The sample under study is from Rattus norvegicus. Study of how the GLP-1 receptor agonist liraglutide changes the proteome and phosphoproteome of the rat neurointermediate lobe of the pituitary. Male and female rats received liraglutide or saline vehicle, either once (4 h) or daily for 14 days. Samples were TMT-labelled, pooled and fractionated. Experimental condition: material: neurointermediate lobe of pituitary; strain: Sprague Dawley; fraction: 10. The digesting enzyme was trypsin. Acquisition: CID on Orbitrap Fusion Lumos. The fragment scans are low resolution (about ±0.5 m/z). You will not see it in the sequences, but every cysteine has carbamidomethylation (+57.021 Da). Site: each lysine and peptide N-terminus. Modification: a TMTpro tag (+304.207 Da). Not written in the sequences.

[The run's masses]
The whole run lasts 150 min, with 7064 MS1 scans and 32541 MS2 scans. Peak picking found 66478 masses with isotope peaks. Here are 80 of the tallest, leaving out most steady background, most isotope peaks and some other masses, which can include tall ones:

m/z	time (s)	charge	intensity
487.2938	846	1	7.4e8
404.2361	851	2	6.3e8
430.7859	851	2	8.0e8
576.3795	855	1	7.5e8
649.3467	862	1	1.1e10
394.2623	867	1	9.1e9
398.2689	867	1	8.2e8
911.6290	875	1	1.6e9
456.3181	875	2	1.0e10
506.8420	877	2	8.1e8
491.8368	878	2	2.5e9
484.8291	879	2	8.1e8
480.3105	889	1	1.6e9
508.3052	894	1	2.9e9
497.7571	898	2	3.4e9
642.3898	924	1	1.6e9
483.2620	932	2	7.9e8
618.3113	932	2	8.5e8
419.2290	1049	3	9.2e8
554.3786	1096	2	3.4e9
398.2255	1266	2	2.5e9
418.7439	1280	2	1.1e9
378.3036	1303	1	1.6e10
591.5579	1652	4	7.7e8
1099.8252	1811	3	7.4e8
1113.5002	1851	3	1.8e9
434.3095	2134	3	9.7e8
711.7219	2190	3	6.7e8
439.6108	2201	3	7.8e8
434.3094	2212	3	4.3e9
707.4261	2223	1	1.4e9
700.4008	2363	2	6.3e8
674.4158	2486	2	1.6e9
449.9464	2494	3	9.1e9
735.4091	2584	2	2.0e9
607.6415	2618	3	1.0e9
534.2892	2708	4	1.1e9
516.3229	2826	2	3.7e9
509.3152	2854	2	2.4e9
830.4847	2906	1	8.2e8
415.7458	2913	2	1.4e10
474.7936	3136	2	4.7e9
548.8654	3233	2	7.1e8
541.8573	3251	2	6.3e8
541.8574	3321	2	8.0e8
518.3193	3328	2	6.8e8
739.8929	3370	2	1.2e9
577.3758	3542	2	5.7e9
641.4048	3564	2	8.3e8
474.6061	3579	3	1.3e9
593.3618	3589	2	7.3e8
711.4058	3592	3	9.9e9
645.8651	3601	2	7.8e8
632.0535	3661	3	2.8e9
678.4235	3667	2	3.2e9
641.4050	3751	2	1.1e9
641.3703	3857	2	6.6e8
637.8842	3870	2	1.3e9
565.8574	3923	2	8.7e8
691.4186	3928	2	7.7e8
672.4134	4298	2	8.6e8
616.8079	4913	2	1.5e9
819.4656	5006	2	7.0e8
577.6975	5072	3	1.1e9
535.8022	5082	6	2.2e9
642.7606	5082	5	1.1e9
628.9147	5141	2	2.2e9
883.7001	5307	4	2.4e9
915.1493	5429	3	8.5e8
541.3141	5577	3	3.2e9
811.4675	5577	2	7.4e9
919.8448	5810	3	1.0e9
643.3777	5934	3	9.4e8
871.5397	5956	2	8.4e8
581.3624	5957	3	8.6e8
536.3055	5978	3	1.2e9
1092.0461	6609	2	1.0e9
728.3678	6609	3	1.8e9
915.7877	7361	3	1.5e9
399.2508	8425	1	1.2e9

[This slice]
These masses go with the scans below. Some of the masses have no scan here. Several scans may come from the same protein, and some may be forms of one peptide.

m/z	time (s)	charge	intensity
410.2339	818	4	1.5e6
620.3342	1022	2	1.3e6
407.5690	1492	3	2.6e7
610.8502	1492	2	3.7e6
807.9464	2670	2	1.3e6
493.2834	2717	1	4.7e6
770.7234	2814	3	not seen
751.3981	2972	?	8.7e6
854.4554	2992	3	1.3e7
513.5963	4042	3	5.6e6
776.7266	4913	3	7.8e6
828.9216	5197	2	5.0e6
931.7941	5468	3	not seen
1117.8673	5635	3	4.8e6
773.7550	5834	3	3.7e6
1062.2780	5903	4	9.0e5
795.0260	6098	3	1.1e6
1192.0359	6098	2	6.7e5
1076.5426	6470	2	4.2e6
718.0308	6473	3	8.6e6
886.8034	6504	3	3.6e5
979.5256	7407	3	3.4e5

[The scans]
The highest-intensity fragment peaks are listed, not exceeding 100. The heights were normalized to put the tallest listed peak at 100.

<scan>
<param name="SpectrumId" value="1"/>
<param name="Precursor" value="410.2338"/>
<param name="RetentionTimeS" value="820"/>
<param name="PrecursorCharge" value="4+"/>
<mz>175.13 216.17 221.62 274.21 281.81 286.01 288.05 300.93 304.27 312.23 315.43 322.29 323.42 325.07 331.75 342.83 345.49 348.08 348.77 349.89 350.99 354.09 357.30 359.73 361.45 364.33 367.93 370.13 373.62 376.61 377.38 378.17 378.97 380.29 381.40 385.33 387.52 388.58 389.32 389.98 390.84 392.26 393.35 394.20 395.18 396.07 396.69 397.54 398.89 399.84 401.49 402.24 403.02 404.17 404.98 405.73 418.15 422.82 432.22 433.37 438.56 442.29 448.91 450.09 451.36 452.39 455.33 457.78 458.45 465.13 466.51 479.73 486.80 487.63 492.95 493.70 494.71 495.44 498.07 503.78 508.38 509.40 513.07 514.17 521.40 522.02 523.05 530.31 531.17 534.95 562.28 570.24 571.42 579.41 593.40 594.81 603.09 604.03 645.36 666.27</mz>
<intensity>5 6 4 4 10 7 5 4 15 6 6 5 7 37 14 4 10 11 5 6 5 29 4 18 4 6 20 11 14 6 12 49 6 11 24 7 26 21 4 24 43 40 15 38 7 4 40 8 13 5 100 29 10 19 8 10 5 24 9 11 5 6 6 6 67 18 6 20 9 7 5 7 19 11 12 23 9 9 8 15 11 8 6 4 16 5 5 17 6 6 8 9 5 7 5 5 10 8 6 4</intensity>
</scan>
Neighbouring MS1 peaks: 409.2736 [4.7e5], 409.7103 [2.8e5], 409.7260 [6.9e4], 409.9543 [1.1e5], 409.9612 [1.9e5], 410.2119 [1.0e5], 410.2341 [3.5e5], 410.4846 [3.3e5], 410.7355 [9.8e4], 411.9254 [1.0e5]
Peak assignments: y1 +K = 451.36, y2 +Q = 579.41, b2 +QH = 570.24, b4++ +HH = 422.82, b5++ +Q = 486.80, b5+++ = 325.07, b6++ +S = 530.31, b7+++ +Q = 396.69, b1 or y1-H2O = 433.37, y1 13C = 452.39
Ranked matches: {"QHHHQSQK": 0.98}
Source protein: Sodium-driven chloride bicarbonate exchanger (Slc4a10, Q80ZA5)

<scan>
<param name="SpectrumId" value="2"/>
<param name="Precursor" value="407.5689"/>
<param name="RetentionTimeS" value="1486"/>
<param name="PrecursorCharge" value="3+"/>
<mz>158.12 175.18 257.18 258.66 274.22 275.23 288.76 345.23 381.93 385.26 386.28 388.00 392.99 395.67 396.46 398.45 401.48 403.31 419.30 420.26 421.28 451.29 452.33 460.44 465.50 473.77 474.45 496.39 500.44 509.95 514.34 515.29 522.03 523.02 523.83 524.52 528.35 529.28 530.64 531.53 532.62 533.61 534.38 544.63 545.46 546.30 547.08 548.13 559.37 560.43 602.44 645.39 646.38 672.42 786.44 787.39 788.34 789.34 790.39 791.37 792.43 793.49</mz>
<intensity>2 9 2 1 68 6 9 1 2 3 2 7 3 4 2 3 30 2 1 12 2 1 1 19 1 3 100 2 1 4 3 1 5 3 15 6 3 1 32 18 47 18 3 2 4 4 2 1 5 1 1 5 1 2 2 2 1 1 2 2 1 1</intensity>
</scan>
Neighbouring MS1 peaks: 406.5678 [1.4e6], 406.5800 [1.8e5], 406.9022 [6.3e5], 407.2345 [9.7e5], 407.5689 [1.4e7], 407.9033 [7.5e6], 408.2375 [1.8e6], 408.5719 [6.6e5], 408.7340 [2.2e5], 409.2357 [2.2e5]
Peak assignments: y1 +R = 175.18, y2 +V = 274.22, y5 +LEE = 645.39, y6++ +R = 401.48, b1 +D = 420.26, b2++ +R = 288.76, b5++ +LEE = 474.45, b6++ +V = 523.83, y3-H2O = 385.26, b2-NH3 = 559.37, b1 13C = 421.28, b2-NH3 13C = 560.43, y5 13C = 646.38
Ranked matches: {"DRLEEVR": 0.90}

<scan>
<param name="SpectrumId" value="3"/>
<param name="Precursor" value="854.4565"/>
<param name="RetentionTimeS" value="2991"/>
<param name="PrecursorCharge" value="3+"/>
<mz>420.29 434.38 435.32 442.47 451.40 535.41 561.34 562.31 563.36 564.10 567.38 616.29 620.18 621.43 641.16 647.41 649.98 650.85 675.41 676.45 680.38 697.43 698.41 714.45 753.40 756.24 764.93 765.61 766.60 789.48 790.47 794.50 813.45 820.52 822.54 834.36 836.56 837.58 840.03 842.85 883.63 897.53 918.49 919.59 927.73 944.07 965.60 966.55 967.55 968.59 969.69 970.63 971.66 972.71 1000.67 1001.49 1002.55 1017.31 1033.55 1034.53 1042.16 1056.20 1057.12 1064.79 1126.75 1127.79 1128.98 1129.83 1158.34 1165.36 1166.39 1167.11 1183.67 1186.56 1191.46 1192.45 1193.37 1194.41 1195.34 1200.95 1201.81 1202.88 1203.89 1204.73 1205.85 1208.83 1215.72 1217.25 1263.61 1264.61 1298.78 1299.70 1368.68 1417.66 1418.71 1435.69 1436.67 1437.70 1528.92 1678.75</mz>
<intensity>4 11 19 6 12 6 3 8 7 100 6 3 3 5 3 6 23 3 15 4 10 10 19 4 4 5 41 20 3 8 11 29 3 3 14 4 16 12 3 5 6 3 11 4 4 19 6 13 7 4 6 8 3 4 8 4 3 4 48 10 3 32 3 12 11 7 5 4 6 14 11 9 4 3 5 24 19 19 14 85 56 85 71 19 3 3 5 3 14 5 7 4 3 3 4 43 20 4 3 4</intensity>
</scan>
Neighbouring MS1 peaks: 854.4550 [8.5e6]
Peak assignments: y1 +K = 451.40, y2 +K = 883.63, y5 +GGE = 1126.75, y5++ = 564.10, y7 +GD = 1298.78, y7++ = 649.98, y8++ +E = 714.45, y9 +T = 1528.92, y9++ = 764.93, y10++ +D = 822.54, y12++ +NE = 944.07, y13++ +I = 1000.67, y14++ +Q = 1064.79, b2 +EQ = 562.31, b3 +I = 675.41, b4 +N = 789.48, b5 +E = 918.49, b6 +D = 1033.55, b8 +TE = 1263.61, b10 +GD = 1435.69, b13 +GGE = 1678.75, b13++ = 840.03, b14++ +K = 1056.20, b10-H2O = 1417.66, a3 = 647.41, b1 or y1-NH3 = 434.38, b3 13C = 676.45, b5 13C = 919.59, b6 13C = 1034.53, y5 13C = 1127.79, b8 13C = 1264.61, y7 13C = 1299.70, b10 13C = 1436.67
Ranked matches: {"EQINEDTEGDGGEKK": 0.99}
Source protein: High mobility group nucleosome-binding domain-containing protein 5 (Hmgn5, B4F777)

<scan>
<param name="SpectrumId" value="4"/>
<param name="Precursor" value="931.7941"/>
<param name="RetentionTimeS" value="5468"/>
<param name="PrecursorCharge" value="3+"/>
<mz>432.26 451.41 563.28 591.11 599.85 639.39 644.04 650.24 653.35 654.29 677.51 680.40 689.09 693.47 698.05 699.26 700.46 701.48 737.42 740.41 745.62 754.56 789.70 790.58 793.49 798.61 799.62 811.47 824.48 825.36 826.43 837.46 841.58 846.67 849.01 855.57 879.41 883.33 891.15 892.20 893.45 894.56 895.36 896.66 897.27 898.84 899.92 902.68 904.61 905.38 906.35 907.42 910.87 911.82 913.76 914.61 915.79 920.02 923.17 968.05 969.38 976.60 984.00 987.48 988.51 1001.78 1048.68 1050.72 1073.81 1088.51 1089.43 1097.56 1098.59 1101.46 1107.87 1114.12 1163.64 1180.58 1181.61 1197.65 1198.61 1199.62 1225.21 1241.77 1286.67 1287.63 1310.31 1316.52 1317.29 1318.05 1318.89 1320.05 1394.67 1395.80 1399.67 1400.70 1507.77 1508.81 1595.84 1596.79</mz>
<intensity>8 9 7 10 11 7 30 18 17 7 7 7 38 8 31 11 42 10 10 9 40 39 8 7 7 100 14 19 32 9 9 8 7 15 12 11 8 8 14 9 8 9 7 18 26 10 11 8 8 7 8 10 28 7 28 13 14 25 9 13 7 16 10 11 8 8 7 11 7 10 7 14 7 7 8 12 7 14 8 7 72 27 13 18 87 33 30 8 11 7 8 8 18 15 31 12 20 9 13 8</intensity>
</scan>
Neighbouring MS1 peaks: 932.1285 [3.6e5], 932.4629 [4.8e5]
Peak assignments: y4 = 432.26, y5 +M = 563.28, y6 +S = 650.24, y7 +S = 737.42, y8 +S = 824.48, y9 +Y = 987.48, y10 +T = 1088.51, y12 +PT = 1286.67, y12++ = 644.04, y13 +L = 1399.67, y13++ = 700.46, y15 +PV = 1595.84, y15++ = 798.61, y16++ +T = 849.01, b3 +QGY = 653.35, b4 +S = 740.41, b5 +A = 811.47, b8 +NN(+0.98)G = 1097.56, b9 +T = 1198.61, b11 +PV = 1394.67, b11++ = 698.05, b12 +L = 1507.77, b12++ = 754.56, b21++ = 1225.21, b23++ +GI = 1310.31, y9-H2O = 969.38, b5-H2O = 793.49, b6-H2O = 907.42, b9-H2O = 1180.58, b12-H2O++ = 745.62, b16-H2O++ = 976.60, b3 13C = 654.29, y8 13C = 825.36, y9 13C = 988.51, y10 13C = 1089.43, b8 13C = 1098.59, b9 13C = 1199.62, y12 13C = 1287.63, b11 13C = 1395.80, y13 13C = 1400.70, b12 13C = 1508.81, y15 13C = 1596.79
Ranked matches: {"QGYSANN(+0.98)GTPVLPTTYSSSMSGIR": 0.90, "QGYSAN(+0.98)NGTPVLPTTYSSSMSGIR": 0.05}
Source protein: Diphosphoinositol polyphosphate phosphohydrolase 1 (Nudt3, Q566C7)

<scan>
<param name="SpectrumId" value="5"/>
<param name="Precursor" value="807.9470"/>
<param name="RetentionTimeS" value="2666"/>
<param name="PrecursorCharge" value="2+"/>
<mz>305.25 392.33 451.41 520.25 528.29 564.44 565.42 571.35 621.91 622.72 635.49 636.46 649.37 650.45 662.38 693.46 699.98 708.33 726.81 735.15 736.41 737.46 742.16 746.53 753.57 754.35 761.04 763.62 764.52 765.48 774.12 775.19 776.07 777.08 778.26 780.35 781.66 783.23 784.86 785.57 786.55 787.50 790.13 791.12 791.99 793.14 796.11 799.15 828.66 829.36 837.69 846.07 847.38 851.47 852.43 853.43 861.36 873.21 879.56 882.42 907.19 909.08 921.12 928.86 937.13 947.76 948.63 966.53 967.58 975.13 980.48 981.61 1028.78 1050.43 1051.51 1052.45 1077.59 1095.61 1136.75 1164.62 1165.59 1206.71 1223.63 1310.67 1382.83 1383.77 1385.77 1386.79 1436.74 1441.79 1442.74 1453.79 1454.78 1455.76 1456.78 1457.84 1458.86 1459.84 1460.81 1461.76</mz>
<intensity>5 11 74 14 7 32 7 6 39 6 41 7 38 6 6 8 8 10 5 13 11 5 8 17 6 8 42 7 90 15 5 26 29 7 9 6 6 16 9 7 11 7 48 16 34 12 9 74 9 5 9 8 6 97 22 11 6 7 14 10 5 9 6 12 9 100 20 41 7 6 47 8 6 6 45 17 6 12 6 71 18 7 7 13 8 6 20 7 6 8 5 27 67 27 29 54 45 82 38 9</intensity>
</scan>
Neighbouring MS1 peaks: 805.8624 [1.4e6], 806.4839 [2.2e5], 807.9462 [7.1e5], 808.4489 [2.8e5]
Peak assignments: y1 +K = 451.41, y2 +I = 564.44, y3 +A = 635.49, y4 +E = 764.52, y5 +D = 879.56, y6 +S = 966.53, y7 +E = 1095.61, y8 +Q = 1223.63, b1 +S = 392.33, b2 +Q = 520.25, b3 +E = 649.37, b4 +S = 736.41, b5 +D = 851.47, b6 +E = 980.48, b7 +A = 1051.51, b8 +I = 1164.62, y4-H2O = 746.53, y7-H2O = 1077.59, y8-NH3 = 1206.71, prec-H2O++ = 799.15, y2 13C = 565.42, y3 13C = 636.46, b3 13C = 650.45, b4 13C = 737.46, y4 13C = 765.48, b5 13C = 852.43, y6 13C = 967.58, b6 13C = 981.61, b7 13C = 1052.45, b8 13C = 1165.59
Ranked matches: {"SQESDEAIK": 0.99}
Source protein: Osteopontin (Spp1, P08721)

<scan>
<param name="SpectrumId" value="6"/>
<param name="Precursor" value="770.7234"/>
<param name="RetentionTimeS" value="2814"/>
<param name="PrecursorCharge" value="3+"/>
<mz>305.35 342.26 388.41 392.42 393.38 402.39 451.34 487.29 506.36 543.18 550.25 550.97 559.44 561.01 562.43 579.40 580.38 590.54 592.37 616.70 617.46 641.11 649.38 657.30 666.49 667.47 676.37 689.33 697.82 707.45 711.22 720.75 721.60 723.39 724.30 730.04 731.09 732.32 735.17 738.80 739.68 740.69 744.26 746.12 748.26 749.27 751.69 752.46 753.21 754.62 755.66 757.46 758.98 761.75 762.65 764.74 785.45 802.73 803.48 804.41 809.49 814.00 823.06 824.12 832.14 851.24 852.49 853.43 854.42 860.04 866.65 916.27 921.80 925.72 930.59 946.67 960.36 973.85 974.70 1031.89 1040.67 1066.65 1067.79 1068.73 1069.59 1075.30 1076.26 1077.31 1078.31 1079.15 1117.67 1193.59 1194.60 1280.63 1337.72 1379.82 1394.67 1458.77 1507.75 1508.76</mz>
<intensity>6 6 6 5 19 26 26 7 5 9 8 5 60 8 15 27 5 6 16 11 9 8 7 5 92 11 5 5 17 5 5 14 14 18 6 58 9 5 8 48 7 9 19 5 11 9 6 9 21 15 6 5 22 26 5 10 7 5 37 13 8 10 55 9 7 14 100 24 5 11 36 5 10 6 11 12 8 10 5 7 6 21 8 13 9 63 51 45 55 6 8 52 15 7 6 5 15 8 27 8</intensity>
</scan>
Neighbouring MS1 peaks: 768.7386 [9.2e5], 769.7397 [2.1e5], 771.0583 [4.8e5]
Peak assignments: y1 +K = 451.34, y2 +Q = 579.40, y3 +S = 666.49, y4 +H = 803.48, y4++ = 402.39, y8 = 1117.67, y8++ = 559.44, y11 +PED = 1458.77, y11++ = 730.04, y13++ +ME = 860.04, b1 +S = 392.42, b3 +AE = 592.37, b4 +M = 723.39, b5 +E = 852.49, b8 +PED = 1193.59, b9 +S = 1280.63, b9++ = 641.11, b10 +G = 1337.72, b11 +G = 1394.67, b11++ = 697.82, b12 +I = 1507.75, b12++ = 754.62, b13++ +H = 823.06, b14++ +S = 866.65, b15++ +Q = 930.59, y2-NH3 = 562.43, y3-NH3 = 649.38, b13-H2O++ = 814.00, y14+++ or y9++ = 616.70, prec-H2O+++ = 764.74, y2 13C = 580.38, y3 13C = 667.47, b4 13C = 724.30, y4 13C = 804.41, b5 13C = 853.43, b8 13C = 1194.60, b12 13C = 1508.76
Ranked matches: {"SAEMEPEDSGGIHSQK": 0.99}
Source protein: Kinesin heavy chain isoform 5A (Kif5a, Q6QLM7)

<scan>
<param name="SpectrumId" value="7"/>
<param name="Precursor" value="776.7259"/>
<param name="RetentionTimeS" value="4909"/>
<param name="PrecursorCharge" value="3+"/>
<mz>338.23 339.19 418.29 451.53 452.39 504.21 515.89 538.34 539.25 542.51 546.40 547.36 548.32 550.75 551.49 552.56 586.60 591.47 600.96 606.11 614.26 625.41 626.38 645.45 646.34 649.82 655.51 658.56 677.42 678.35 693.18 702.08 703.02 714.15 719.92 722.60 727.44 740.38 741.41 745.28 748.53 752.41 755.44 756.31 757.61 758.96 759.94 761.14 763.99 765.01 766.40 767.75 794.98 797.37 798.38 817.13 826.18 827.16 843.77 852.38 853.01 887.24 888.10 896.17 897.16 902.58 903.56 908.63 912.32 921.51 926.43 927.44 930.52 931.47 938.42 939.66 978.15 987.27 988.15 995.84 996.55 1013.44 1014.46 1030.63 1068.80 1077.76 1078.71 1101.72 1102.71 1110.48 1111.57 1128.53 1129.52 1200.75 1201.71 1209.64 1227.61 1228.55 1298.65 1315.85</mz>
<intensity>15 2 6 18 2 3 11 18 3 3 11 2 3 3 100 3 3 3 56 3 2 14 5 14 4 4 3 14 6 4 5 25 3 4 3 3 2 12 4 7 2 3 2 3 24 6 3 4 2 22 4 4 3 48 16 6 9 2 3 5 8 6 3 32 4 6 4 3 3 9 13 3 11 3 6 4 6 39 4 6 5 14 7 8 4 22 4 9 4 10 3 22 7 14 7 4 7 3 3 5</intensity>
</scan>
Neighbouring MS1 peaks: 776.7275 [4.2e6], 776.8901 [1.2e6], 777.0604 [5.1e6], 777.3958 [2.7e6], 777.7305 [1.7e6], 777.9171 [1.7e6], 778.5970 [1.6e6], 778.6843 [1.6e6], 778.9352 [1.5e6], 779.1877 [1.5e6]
Peak assignments: y2 +YR = 338.23, y4 +SL = 538.34, y5 +S = 625.41, y6 +D = 740.38, y7 +G = 797.37, y8 +E = 926.43, y9 +S = 1013.44, y10 +D = 1128.53, y11 +V = 1227.61, y12 +A = 1298.65, b1 +L = 418.29, b2 +Q = 546.40, b3 +V = 645.45, b5 +QE = 902.58, b6 +Q = 1030.63, b6++ = 515.89, b7 +A = 1101.72, b7++ = 551.49, b8 +V = 1200.75, b8++ = 600.96, b9 +D = 1315.85, b9++ = 658.56, b10++ +S = 702.08, b12++ +EG = 794.98, b14++ +DS = 896.17, b17++ +SLY = 1077.76, y10-H2O = 1110.48, b11-H2O++ = 757.61, b15-H2O++ = 930.52, b16-H2O++ = 987.27, y4 13C = 539.25, b2 13C = 547.36, y5 13C = 626.38, b3 13C = 646.34, y6 13C = 741.41, y7 13C = 798.38, b5 13C = 903.56, y8 13C = 927.44, y9 13C = 1014.46, b7 13C = 1102.71, y10-H2O 13C = 1111.57, y10 13C = 1129.52, b8 13C = 1201.71, y11 13C = 1228.55
Ranked matches: {"LQVQEQAVDSEGDSSLYR": 0.99}
Source protein: Endosomal/lysosomal proton channel TMEM175 (Tmem175, Q6AY05)

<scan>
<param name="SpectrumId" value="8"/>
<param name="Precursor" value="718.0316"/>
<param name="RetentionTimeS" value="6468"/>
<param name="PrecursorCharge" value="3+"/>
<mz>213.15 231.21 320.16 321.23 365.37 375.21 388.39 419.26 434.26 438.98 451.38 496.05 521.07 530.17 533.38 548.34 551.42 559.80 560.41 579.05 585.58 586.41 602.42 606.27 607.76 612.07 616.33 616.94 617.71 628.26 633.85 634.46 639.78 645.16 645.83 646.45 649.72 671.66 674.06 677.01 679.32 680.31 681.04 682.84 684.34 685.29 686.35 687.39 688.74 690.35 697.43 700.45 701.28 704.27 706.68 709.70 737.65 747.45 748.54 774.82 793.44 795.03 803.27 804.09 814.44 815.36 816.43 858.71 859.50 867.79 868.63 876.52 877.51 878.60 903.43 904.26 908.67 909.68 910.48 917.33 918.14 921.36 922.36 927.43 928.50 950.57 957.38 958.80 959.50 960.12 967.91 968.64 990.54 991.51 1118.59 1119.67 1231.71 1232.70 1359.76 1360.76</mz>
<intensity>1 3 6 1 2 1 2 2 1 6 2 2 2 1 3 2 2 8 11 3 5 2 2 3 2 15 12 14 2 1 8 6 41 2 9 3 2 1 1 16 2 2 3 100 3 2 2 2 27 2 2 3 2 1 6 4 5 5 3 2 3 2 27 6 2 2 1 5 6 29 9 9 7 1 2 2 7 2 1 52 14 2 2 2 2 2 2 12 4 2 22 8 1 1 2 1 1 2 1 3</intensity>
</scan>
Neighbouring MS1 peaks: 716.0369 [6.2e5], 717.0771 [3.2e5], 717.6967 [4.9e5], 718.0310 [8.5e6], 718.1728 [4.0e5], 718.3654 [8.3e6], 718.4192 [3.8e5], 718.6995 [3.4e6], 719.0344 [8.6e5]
Peak assignments: y3 +TEA = 320.16, y5 +EV = 548.34, y7 +NM = 793.44, y8 +Q = 921.36, b2 +EV = 533.38, b3 +T = 634.46, b4 +L = 747.45, b5 +E = 876.52, b10++ = 737.65, b11++ +M = 803.27, b12++ +E = 867.79, b13++ +V = 917.33, b14++ +T = 967.91, b14-H2O++ = 958.80, b8++ or b3-H2O = 616.33, b4 13C = 748.54, y8 13C = 922.36
Ranked matches: {"EVTLENQLQNMEVTEA": 0.90}
Source protein: Serine--tRNA ligase, cytoplasmic (Sars1, Q6P799)

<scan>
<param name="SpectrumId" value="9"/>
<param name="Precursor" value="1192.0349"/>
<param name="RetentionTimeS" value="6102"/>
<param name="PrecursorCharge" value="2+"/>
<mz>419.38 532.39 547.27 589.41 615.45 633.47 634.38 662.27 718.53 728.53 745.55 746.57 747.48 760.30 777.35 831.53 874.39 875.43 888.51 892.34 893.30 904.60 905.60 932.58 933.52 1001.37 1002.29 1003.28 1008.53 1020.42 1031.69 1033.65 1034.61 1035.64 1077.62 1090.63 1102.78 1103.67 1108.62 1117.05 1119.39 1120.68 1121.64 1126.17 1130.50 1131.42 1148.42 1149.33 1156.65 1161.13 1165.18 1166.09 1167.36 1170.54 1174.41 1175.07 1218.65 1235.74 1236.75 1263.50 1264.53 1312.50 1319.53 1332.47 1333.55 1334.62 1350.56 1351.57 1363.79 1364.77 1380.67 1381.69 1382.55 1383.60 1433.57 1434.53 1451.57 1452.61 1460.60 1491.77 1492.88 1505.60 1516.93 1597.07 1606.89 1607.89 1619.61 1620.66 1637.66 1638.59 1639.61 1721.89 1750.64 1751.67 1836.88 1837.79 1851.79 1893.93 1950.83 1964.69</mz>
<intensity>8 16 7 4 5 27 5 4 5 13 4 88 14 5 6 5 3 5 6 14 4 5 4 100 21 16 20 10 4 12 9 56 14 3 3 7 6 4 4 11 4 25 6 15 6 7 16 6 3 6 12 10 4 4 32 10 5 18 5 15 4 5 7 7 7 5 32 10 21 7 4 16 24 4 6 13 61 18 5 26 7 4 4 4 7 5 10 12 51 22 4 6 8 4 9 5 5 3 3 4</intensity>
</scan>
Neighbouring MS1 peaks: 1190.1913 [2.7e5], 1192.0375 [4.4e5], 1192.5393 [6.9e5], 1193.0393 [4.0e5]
Peak assignments: y6 = 547.27, y7 +D = 662.27, y8 +D = 777.35, y9 +D = 892.34, y10 +Q = 1020.42, y11 +Q = 1148.42, y12 +D = 1263.50, y13 +S = 1350.56, y14 +T = 1451.57, y15 +W = 1637.66, y16 +L = 1750.64, y17 +T = 1851.79, b1 +N = 419.38, b2 +L = 532.39, b3 +T = 633.47, b4 +L = 746.57, b5 +W = 932.58, b6 +T = 1033.65, b7 +S = 1120.68, b8 +D = 1235.74, b9 +Q = 1363.79, b10 +Q = 1491.77, b11 +D = 1606.89, b12 +D = 1721.89, b13 +D = 1836.88, b14 +G = 1893.93, b15 +G = 1950.83, y8-NH3 = 760.30, y9-H2O = 874.39, y11-H2O = 1130.50, y11-NH3 = 1131.42, y13-H2O = 1332.47, y13-NH3 = 1333.55, y14-H2O = 1433.57, y14-NH3 = 1434.53, y15-H2O = 1619.61, y15-NH3 = 1620.66, b3-H2O = 615.45, b4-H2O = 728.53, b7-H2O = 1102.78, b8-NH3 = 1218.65, a4 = 718.53, a5 = 904.60, b3 13C = 634.38, b4 13C = 747.48, y9 13C = 893.30, b5 13C = 933.52, b6 13C = 1034.61, b7 13C = 1121.64, y11 13C = 1149.33, b8 13C = 1236.75, y12 13C = 1264.53, y13-NH3 13C = 1334.62, y13 13C = 1351.57, b9 13C = 1364.77, y14 13C = 1452.61, b10 13C = 1492.88, b11 13C = 1607.89, y15 13C = 1638.59, y16 13C = 1751.67, b13 13C = 1837.79
Ranked matches: {"NLTLWTSDQQDDDGGEGNN": 0.99}
Source protein: 14-3-3 protein gamma (Ywhag, P61983)

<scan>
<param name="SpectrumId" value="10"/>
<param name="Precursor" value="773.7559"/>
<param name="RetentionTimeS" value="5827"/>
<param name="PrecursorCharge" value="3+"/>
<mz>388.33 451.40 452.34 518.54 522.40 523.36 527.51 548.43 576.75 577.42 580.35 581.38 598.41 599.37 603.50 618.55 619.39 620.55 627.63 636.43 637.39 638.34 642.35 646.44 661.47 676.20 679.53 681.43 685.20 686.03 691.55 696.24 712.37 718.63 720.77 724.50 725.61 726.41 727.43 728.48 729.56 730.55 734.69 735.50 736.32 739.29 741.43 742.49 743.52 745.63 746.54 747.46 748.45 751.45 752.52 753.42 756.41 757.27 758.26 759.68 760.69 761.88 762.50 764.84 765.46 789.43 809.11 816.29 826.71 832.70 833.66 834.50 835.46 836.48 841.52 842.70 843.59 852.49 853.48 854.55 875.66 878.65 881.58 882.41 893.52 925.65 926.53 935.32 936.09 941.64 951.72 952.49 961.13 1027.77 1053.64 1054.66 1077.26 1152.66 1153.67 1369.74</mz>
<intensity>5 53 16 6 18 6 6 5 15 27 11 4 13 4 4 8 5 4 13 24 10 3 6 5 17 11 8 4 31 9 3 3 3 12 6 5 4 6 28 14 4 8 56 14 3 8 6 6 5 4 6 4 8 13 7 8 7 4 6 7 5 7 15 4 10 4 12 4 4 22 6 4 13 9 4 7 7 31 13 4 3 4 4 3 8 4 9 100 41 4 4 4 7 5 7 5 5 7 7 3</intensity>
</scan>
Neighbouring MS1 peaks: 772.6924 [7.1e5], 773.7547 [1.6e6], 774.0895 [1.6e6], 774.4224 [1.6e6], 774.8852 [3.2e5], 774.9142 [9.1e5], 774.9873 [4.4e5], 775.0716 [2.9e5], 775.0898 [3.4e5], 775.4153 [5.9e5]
Peak assignments: y1 +K = 451.40, y2 +A = 522.40, y3 +N = 636.43, y4 +E = 765.46, y5 +S = 852.49, b2 +FQ = 580.35, b3 +F = 727.43, b6 +PTQ = 1053.64, b7 +V = 1152.66, b7++ = 576.75, b8++ +T = 627.63, b9++ +D = 685.20, b10++ +V = 734.69, b14++ = 935.32, y5-NH3 = 835.46, y2 13C = 523.36, b2 13C = 581.38, y3 13C = 637.39, b3 13C = 728.48, y5-NH3 13C = 836.48, y5 13C = 853.48, b6 13C = 1054.66
Ranked matches: {"FQFPTQVTDVSENAK": 0.99}
Source protein: Serine/threonine-protein kinase MRCK alpha (Cdc42bpa, O54874)

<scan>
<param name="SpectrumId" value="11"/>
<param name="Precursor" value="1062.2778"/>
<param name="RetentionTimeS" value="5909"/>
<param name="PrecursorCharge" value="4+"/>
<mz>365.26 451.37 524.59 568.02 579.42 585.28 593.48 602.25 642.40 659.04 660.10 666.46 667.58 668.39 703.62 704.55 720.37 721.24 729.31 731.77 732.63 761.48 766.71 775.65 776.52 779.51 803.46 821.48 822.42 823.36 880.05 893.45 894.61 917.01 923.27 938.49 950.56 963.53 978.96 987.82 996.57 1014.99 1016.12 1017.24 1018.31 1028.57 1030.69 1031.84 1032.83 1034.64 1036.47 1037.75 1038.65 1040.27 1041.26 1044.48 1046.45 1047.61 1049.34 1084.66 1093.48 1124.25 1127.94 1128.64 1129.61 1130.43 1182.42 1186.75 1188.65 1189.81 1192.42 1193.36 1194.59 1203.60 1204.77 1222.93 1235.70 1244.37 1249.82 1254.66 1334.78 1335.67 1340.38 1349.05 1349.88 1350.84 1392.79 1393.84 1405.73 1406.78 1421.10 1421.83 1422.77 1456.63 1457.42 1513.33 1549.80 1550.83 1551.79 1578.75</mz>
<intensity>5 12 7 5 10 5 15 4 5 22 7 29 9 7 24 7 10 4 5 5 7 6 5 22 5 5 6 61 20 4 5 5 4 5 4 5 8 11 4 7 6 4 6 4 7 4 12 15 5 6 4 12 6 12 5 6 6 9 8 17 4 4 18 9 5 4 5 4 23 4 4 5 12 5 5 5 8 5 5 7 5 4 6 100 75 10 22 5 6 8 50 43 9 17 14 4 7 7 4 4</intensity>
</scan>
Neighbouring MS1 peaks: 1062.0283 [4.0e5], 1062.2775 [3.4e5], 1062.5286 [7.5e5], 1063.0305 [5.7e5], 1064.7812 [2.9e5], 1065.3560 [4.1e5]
Peak assignments: y1 +K = 451.37, y2 +Q = 579.42, y3 +S = 666.46, y4 +I = 779.51, y6 +GN = 950.56, y7 +S = 1037.75, y18++ = 1127.94, y22++ = 1349.05, y24++ +GS = 1421.10, y25++ +A = 1456.63, b4 = 720.37, b5 +T = 821.48, b7 +PE = 1047.61, b10 +SSL = 1334.78, b11 +A = 1405.73, b11++ = 703.62, b13 +GS = 1549.80, b13++ = 775.65, b17++ = 996.57, b18++ +S = 1040.27, b21++ +PVL = 1194.59, y4-H2O = 761.48, b5-H2O = 803.46, b9-H2O = 1203.60, y3 13C = 667.58, b4 13C = 721.24, b5 13C = 822.42, y7 13C = 1038.65, b10 13C = 1335.67, b13 13C = 1550.83
Ranked matches: {"SAQETPESSLAGSPDTESPVLVNDYEAESGNISQK selected as M+1": 0.65, "SAQETPESSLAGSPDTESPVLVN(+0.98)DYEAESGNISQK": 0.15, "SAQETPESSLAGSPDTESPVLVNDYEAESGN(+0.98)ISQK": 0.05}
Source protein: Pericentriolar material 1 (Pcm1, A0A8I5ZUW5)

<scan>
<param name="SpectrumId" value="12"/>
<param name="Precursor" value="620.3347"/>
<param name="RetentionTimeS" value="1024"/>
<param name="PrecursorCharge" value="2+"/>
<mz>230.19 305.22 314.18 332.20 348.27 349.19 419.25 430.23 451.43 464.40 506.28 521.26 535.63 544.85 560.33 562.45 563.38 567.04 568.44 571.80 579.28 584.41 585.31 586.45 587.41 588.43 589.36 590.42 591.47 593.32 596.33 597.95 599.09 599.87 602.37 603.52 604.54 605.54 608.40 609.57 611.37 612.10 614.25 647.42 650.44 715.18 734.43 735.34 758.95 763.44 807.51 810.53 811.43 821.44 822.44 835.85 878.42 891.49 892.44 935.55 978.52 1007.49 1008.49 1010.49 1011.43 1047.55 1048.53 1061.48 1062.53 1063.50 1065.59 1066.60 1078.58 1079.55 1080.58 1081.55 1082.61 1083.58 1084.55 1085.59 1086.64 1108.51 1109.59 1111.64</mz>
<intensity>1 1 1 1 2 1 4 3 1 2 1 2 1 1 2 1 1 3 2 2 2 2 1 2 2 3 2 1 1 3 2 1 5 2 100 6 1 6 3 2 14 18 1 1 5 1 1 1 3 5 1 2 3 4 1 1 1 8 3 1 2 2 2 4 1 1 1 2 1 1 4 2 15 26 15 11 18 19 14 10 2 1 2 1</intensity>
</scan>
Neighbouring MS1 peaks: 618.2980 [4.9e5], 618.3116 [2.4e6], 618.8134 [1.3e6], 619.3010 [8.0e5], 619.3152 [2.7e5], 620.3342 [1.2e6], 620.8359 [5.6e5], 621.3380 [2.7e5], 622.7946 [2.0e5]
Peak assignments: y8 = 821.44, b1 +N = 419.25, b3 +SS = 593.32, b4 +G = 650.44, b5 +L = 763.44, b6 +Q = 891.49, b7 +S = 978.52, b8 +S = 1065.59, prec-H2O++ = 611.37, prec-NH3++ = 612.10, y8 13C = 822.44, b6 13C = 892.44, b8 13C = 1066.60
Ranked matches: {"NSSGLQSSR": 0.90}
Source protein: CREB regulated transcription coactivator 3 (Crtc3, F1LVL6)

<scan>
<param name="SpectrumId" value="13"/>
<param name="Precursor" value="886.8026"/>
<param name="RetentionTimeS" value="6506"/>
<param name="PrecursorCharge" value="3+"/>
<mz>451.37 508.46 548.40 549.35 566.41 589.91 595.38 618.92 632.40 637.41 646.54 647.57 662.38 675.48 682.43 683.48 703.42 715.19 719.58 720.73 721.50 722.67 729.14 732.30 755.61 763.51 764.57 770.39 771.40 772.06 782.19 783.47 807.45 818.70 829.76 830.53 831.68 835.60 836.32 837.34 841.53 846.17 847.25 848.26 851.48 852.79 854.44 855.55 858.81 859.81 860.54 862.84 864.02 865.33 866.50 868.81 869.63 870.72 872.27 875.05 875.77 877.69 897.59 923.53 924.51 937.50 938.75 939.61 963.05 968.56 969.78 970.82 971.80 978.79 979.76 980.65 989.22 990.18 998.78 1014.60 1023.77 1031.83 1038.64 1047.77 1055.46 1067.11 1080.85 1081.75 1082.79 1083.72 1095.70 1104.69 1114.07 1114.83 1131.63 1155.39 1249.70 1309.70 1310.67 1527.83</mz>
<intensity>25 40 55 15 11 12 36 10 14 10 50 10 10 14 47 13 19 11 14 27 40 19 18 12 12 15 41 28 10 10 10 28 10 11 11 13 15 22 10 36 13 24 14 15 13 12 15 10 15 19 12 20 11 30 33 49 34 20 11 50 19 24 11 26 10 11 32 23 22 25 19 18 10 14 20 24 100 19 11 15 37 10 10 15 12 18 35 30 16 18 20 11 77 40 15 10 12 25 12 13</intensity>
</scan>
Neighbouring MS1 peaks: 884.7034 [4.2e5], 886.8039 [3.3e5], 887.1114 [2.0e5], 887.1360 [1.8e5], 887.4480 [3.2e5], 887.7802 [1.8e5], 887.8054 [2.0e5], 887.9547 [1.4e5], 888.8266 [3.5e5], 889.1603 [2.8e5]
Peak assignments: y1 +K = 451.37, y2 +G = 508.46, y3 +S = 595.38, y4 +S = 682.43, y5 +T = 783.47, y7 +GQ = 968.56, y8 +Y = 1131.63, y14++ = 868.81, y16++ +GY = 978.79, b3 +DVL = 632.40, b4 +A = 703.42, b6 +GY = 923.53, b7 +N(+0.98) = 1038.64, b8++ +G = 548.40, b10 +TI = 1309.70, b11++ +F = 729.14, b12 +A = 1527.83, b12++ = 764.57, b13++ +Y = 846.17, b15++ +GQ = 938.75, b16++ +T = 989.22, b19++ +SSG = 1104.69, b10-H2O++ = 646.54, b12-H2O++ = 755.61, b17-H2O++ = 1023.77, y10++ or a4 = 675.48, b19-H2O++ or b8 = 1095.70, y4 13C = 683.48, b6 13C = 924.51, b10 13C = 1310.67
Ranked matches: {"DVLAGYN(+0.98)GTIFAYGQTSSGK": 0.95}
Source protein: Kinesin heavy chain isoform 5A (Kif5a, Q6QLM7)

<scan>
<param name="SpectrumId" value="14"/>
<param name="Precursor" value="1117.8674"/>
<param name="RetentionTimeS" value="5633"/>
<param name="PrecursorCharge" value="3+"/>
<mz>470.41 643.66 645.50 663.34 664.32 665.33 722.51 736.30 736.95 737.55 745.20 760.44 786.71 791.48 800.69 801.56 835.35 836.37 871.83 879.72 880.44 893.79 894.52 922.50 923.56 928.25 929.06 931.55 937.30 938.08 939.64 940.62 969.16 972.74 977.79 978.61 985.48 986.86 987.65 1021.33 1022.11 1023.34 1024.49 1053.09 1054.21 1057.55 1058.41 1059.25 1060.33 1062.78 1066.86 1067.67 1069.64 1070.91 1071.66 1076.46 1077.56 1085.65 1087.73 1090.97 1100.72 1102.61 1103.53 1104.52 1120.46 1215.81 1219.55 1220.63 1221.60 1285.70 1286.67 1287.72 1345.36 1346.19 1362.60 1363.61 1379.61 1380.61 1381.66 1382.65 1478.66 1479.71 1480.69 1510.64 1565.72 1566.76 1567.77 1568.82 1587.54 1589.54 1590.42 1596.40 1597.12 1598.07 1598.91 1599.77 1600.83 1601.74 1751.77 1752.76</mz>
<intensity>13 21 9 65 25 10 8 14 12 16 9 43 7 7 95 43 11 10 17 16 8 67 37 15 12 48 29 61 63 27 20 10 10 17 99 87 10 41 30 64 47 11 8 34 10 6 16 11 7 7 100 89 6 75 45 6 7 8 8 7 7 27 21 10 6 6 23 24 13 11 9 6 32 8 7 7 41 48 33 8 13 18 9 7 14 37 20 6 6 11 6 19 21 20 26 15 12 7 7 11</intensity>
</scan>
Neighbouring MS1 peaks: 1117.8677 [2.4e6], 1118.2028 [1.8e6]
Peak assignments: y6 = 663.34, y8 +GD = 835.35, y9 +S = 922.50, y11 +PT = 1120.46, y12 +V = 1219.55, y13 +C = 1379.61, y14 +V = 1478.66, y15 +S = 1565.72, y16 +W = 1751.77, b1 +K = 737.55, b3 +SD = 939.64, b3++ = 470.41, b6 +CGE = 1285.70, b6++ = 643.66, b7++ +W = 736.30, b8++ +Q = 800.69, b9++ +W = 893.79, b10++ +S = 937.30, b11++ +V = 986.86, b12++ +C = 1066.86, y13-NH3 = 1362.60, b12-H2O++ = 1057.55, y6 13C = 664.32, b6 13C = 1286.67, y13-NH3 13C = 1363.61
Ranked matches: {"KSDCGEWQWSVCVPTSGDCGLGTR selected as M+1": 0.50, "KSDCGEWQ(+0.98)WSVCVPTSGDCGLGTR": 0.35}
Source protein: Pleiotrophin (Ptn, P63090)

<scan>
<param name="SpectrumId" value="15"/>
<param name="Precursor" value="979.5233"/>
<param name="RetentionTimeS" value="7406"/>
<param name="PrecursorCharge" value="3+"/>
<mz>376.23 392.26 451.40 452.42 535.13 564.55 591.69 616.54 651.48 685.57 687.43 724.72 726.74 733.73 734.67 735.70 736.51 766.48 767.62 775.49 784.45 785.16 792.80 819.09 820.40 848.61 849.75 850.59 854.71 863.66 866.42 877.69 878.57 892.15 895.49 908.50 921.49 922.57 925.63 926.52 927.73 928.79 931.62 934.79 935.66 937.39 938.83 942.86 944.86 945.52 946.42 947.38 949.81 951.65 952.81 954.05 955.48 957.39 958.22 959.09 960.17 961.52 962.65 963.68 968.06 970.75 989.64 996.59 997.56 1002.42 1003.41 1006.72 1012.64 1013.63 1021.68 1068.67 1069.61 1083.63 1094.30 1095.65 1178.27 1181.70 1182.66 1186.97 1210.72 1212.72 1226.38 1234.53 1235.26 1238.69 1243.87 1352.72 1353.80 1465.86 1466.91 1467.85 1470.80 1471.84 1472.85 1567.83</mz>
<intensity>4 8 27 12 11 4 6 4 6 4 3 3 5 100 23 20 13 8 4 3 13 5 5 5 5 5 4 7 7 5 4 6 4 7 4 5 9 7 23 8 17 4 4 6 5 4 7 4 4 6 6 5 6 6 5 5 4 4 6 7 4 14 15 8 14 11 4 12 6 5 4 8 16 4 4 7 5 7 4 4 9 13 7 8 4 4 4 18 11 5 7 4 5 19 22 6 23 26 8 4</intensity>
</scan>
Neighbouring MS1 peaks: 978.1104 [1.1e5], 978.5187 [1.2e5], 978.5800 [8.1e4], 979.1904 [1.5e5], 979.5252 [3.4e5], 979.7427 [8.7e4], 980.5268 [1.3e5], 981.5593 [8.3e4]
Peak assignments: y1 +K = 451.40, y2 +I = 564.55, y3 +S = 651.48, y4 +D = 766.48, y5 +E = 895.49, y6 +T = 996.59, y7 +V = 1095.65, y8 +D = 1210.72, y10 +PY = 1470.80, b1 +S = 392.26, b5 = 850.59, b6 +A = 921.49, b7 +F = 1068.67, b8 +L = 1181.70, b9 +G = 1238.69, b10 +N(+0.98) = 1353.80, b11 +L = 1466.91, b11++ = 733.73, b16-H2O++ = 1012.64, b19-H2O++ = 1178.27, y4 13C = 767.62, b6 13C = 922.57, y6 13C = 997.56, b7 13C = 1069.61, b8 13C = 1182.66, b11 13C = 1467.85, y10 13C = 1471.84
Ranked matches: {"SPPYTAFLGN(+0.98)LPYDVTEDSIK": 0.65, "SPPYTAFLGNLPYDVTEDSIK selected as M+1": 0.15}
Source protein: Eukaryotic translation initiation factor 4B (Eif4b, Q5RKG9), if the peptide is right

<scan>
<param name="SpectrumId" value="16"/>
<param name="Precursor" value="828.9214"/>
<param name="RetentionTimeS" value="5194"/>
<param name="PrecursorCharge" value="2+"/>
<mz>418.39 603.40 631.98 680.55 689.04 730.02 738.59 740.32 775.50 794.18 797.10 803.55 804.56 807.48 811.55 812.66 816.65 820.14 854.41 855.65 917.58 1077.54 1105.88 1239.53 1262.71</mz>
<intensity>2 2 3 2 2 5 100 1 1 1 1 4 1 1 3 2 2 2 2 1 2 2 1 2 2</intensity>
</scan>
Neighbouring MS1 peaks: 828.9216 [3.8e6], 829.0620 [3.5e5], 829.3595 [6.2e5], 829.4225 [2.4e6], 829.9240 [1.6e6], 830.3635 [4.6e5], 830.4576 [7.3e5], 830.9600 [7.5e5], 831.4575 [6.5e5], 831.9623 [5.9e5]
Peak assignments: b1 +L = 418.39, b3 +GQ = 603.40, b5 +SL = 803.55, b6 +N = 917.58, b9 +CNA = 1262.71, prec-H2O++ = 820.14, b5 13C = 804.56
Ranked matches: {"LGQSLNCNANVY": 0.90}
Source protein: T-kininogen 2 (P08932) (or a close relative)

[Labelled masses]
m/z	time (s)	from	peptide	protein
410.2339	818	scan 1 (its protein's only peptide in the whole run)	QHHHQSQK	Slc4a10 (rests on one peptide)
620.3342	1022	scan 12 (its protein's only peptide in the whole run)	NSSGLQSSR	Crtc3 (rests on one peptide)
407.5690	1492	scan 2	DRLEEVR	-
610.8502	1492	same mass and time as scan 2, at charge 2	DRLEEVR	-
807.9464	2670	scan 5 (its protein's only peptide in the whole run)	SQESDEAIK	Spp1 (rests on one peptide)
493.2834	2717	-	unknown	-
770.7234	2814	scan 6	SAEMEPEDSGGIHSQK	Kif5a
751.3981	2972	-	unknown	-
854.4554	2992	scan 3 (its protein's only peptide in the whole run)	EQINEDTEGDGGEKK	Hmgn5 (rests on one peptide)
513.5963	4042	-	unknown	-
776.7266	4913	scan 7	LQVQEQAVDSEGDSSLYR	Tmem175
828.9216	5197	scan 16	LGQSLNCNANVY	T-kininogen 2 (P08932) (or a close relative)
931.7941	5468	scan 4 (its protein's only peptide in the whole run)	QGYSANN(+0.98)GTPVLPTTYSSSMSGIR (site uncertain)	Nudt3 (rests on one peptide)
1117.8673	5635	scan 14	KSDCGEWQWSVCVPTSGDCGLGTR selected as M+1 (uncertain)	Ptn
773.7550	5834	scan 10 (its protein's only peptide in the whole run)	FQFPTQVTDVSENAK	Cdc42bpa (rests on one peptide)
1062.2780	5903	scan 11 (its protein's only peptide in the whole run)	SAQETPESSLAGSPDTESPVLVNDYEAESGNISQK selected as M+1 (modification uncertain)	Pcm1 (rests on one peptide)
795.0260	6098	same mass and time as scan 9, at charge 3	NLTLWTSDQQDDDGGEGNN	Ywhag
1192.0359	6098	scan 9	NLTLWTSDQQDDDGGEGNN	Ywhag
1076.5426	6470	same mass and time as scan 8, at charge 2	EVTLENQLQNMEVTEA	Sars1
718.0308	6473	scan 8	EVTLENQLQNMEVTEA	Sars1
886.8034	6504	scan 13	DVLAGYN(+0.98)GTIFAYGQTSSGK	Kif5a
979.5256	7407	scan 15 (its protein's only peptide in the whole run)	SPPYTAFLGN(+0.98)LPYDVTEDSIK (uncertain)	Eif4b, if the peptide is right (rests on one peptide)

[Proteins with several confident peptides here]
- Scans 6 and 13: 2 peptides of Kinesin heavy chain isoform 5A (Kif5a, Q6QLM7). These scans cover residues 73-92 and 812-827 of its 1027 residues.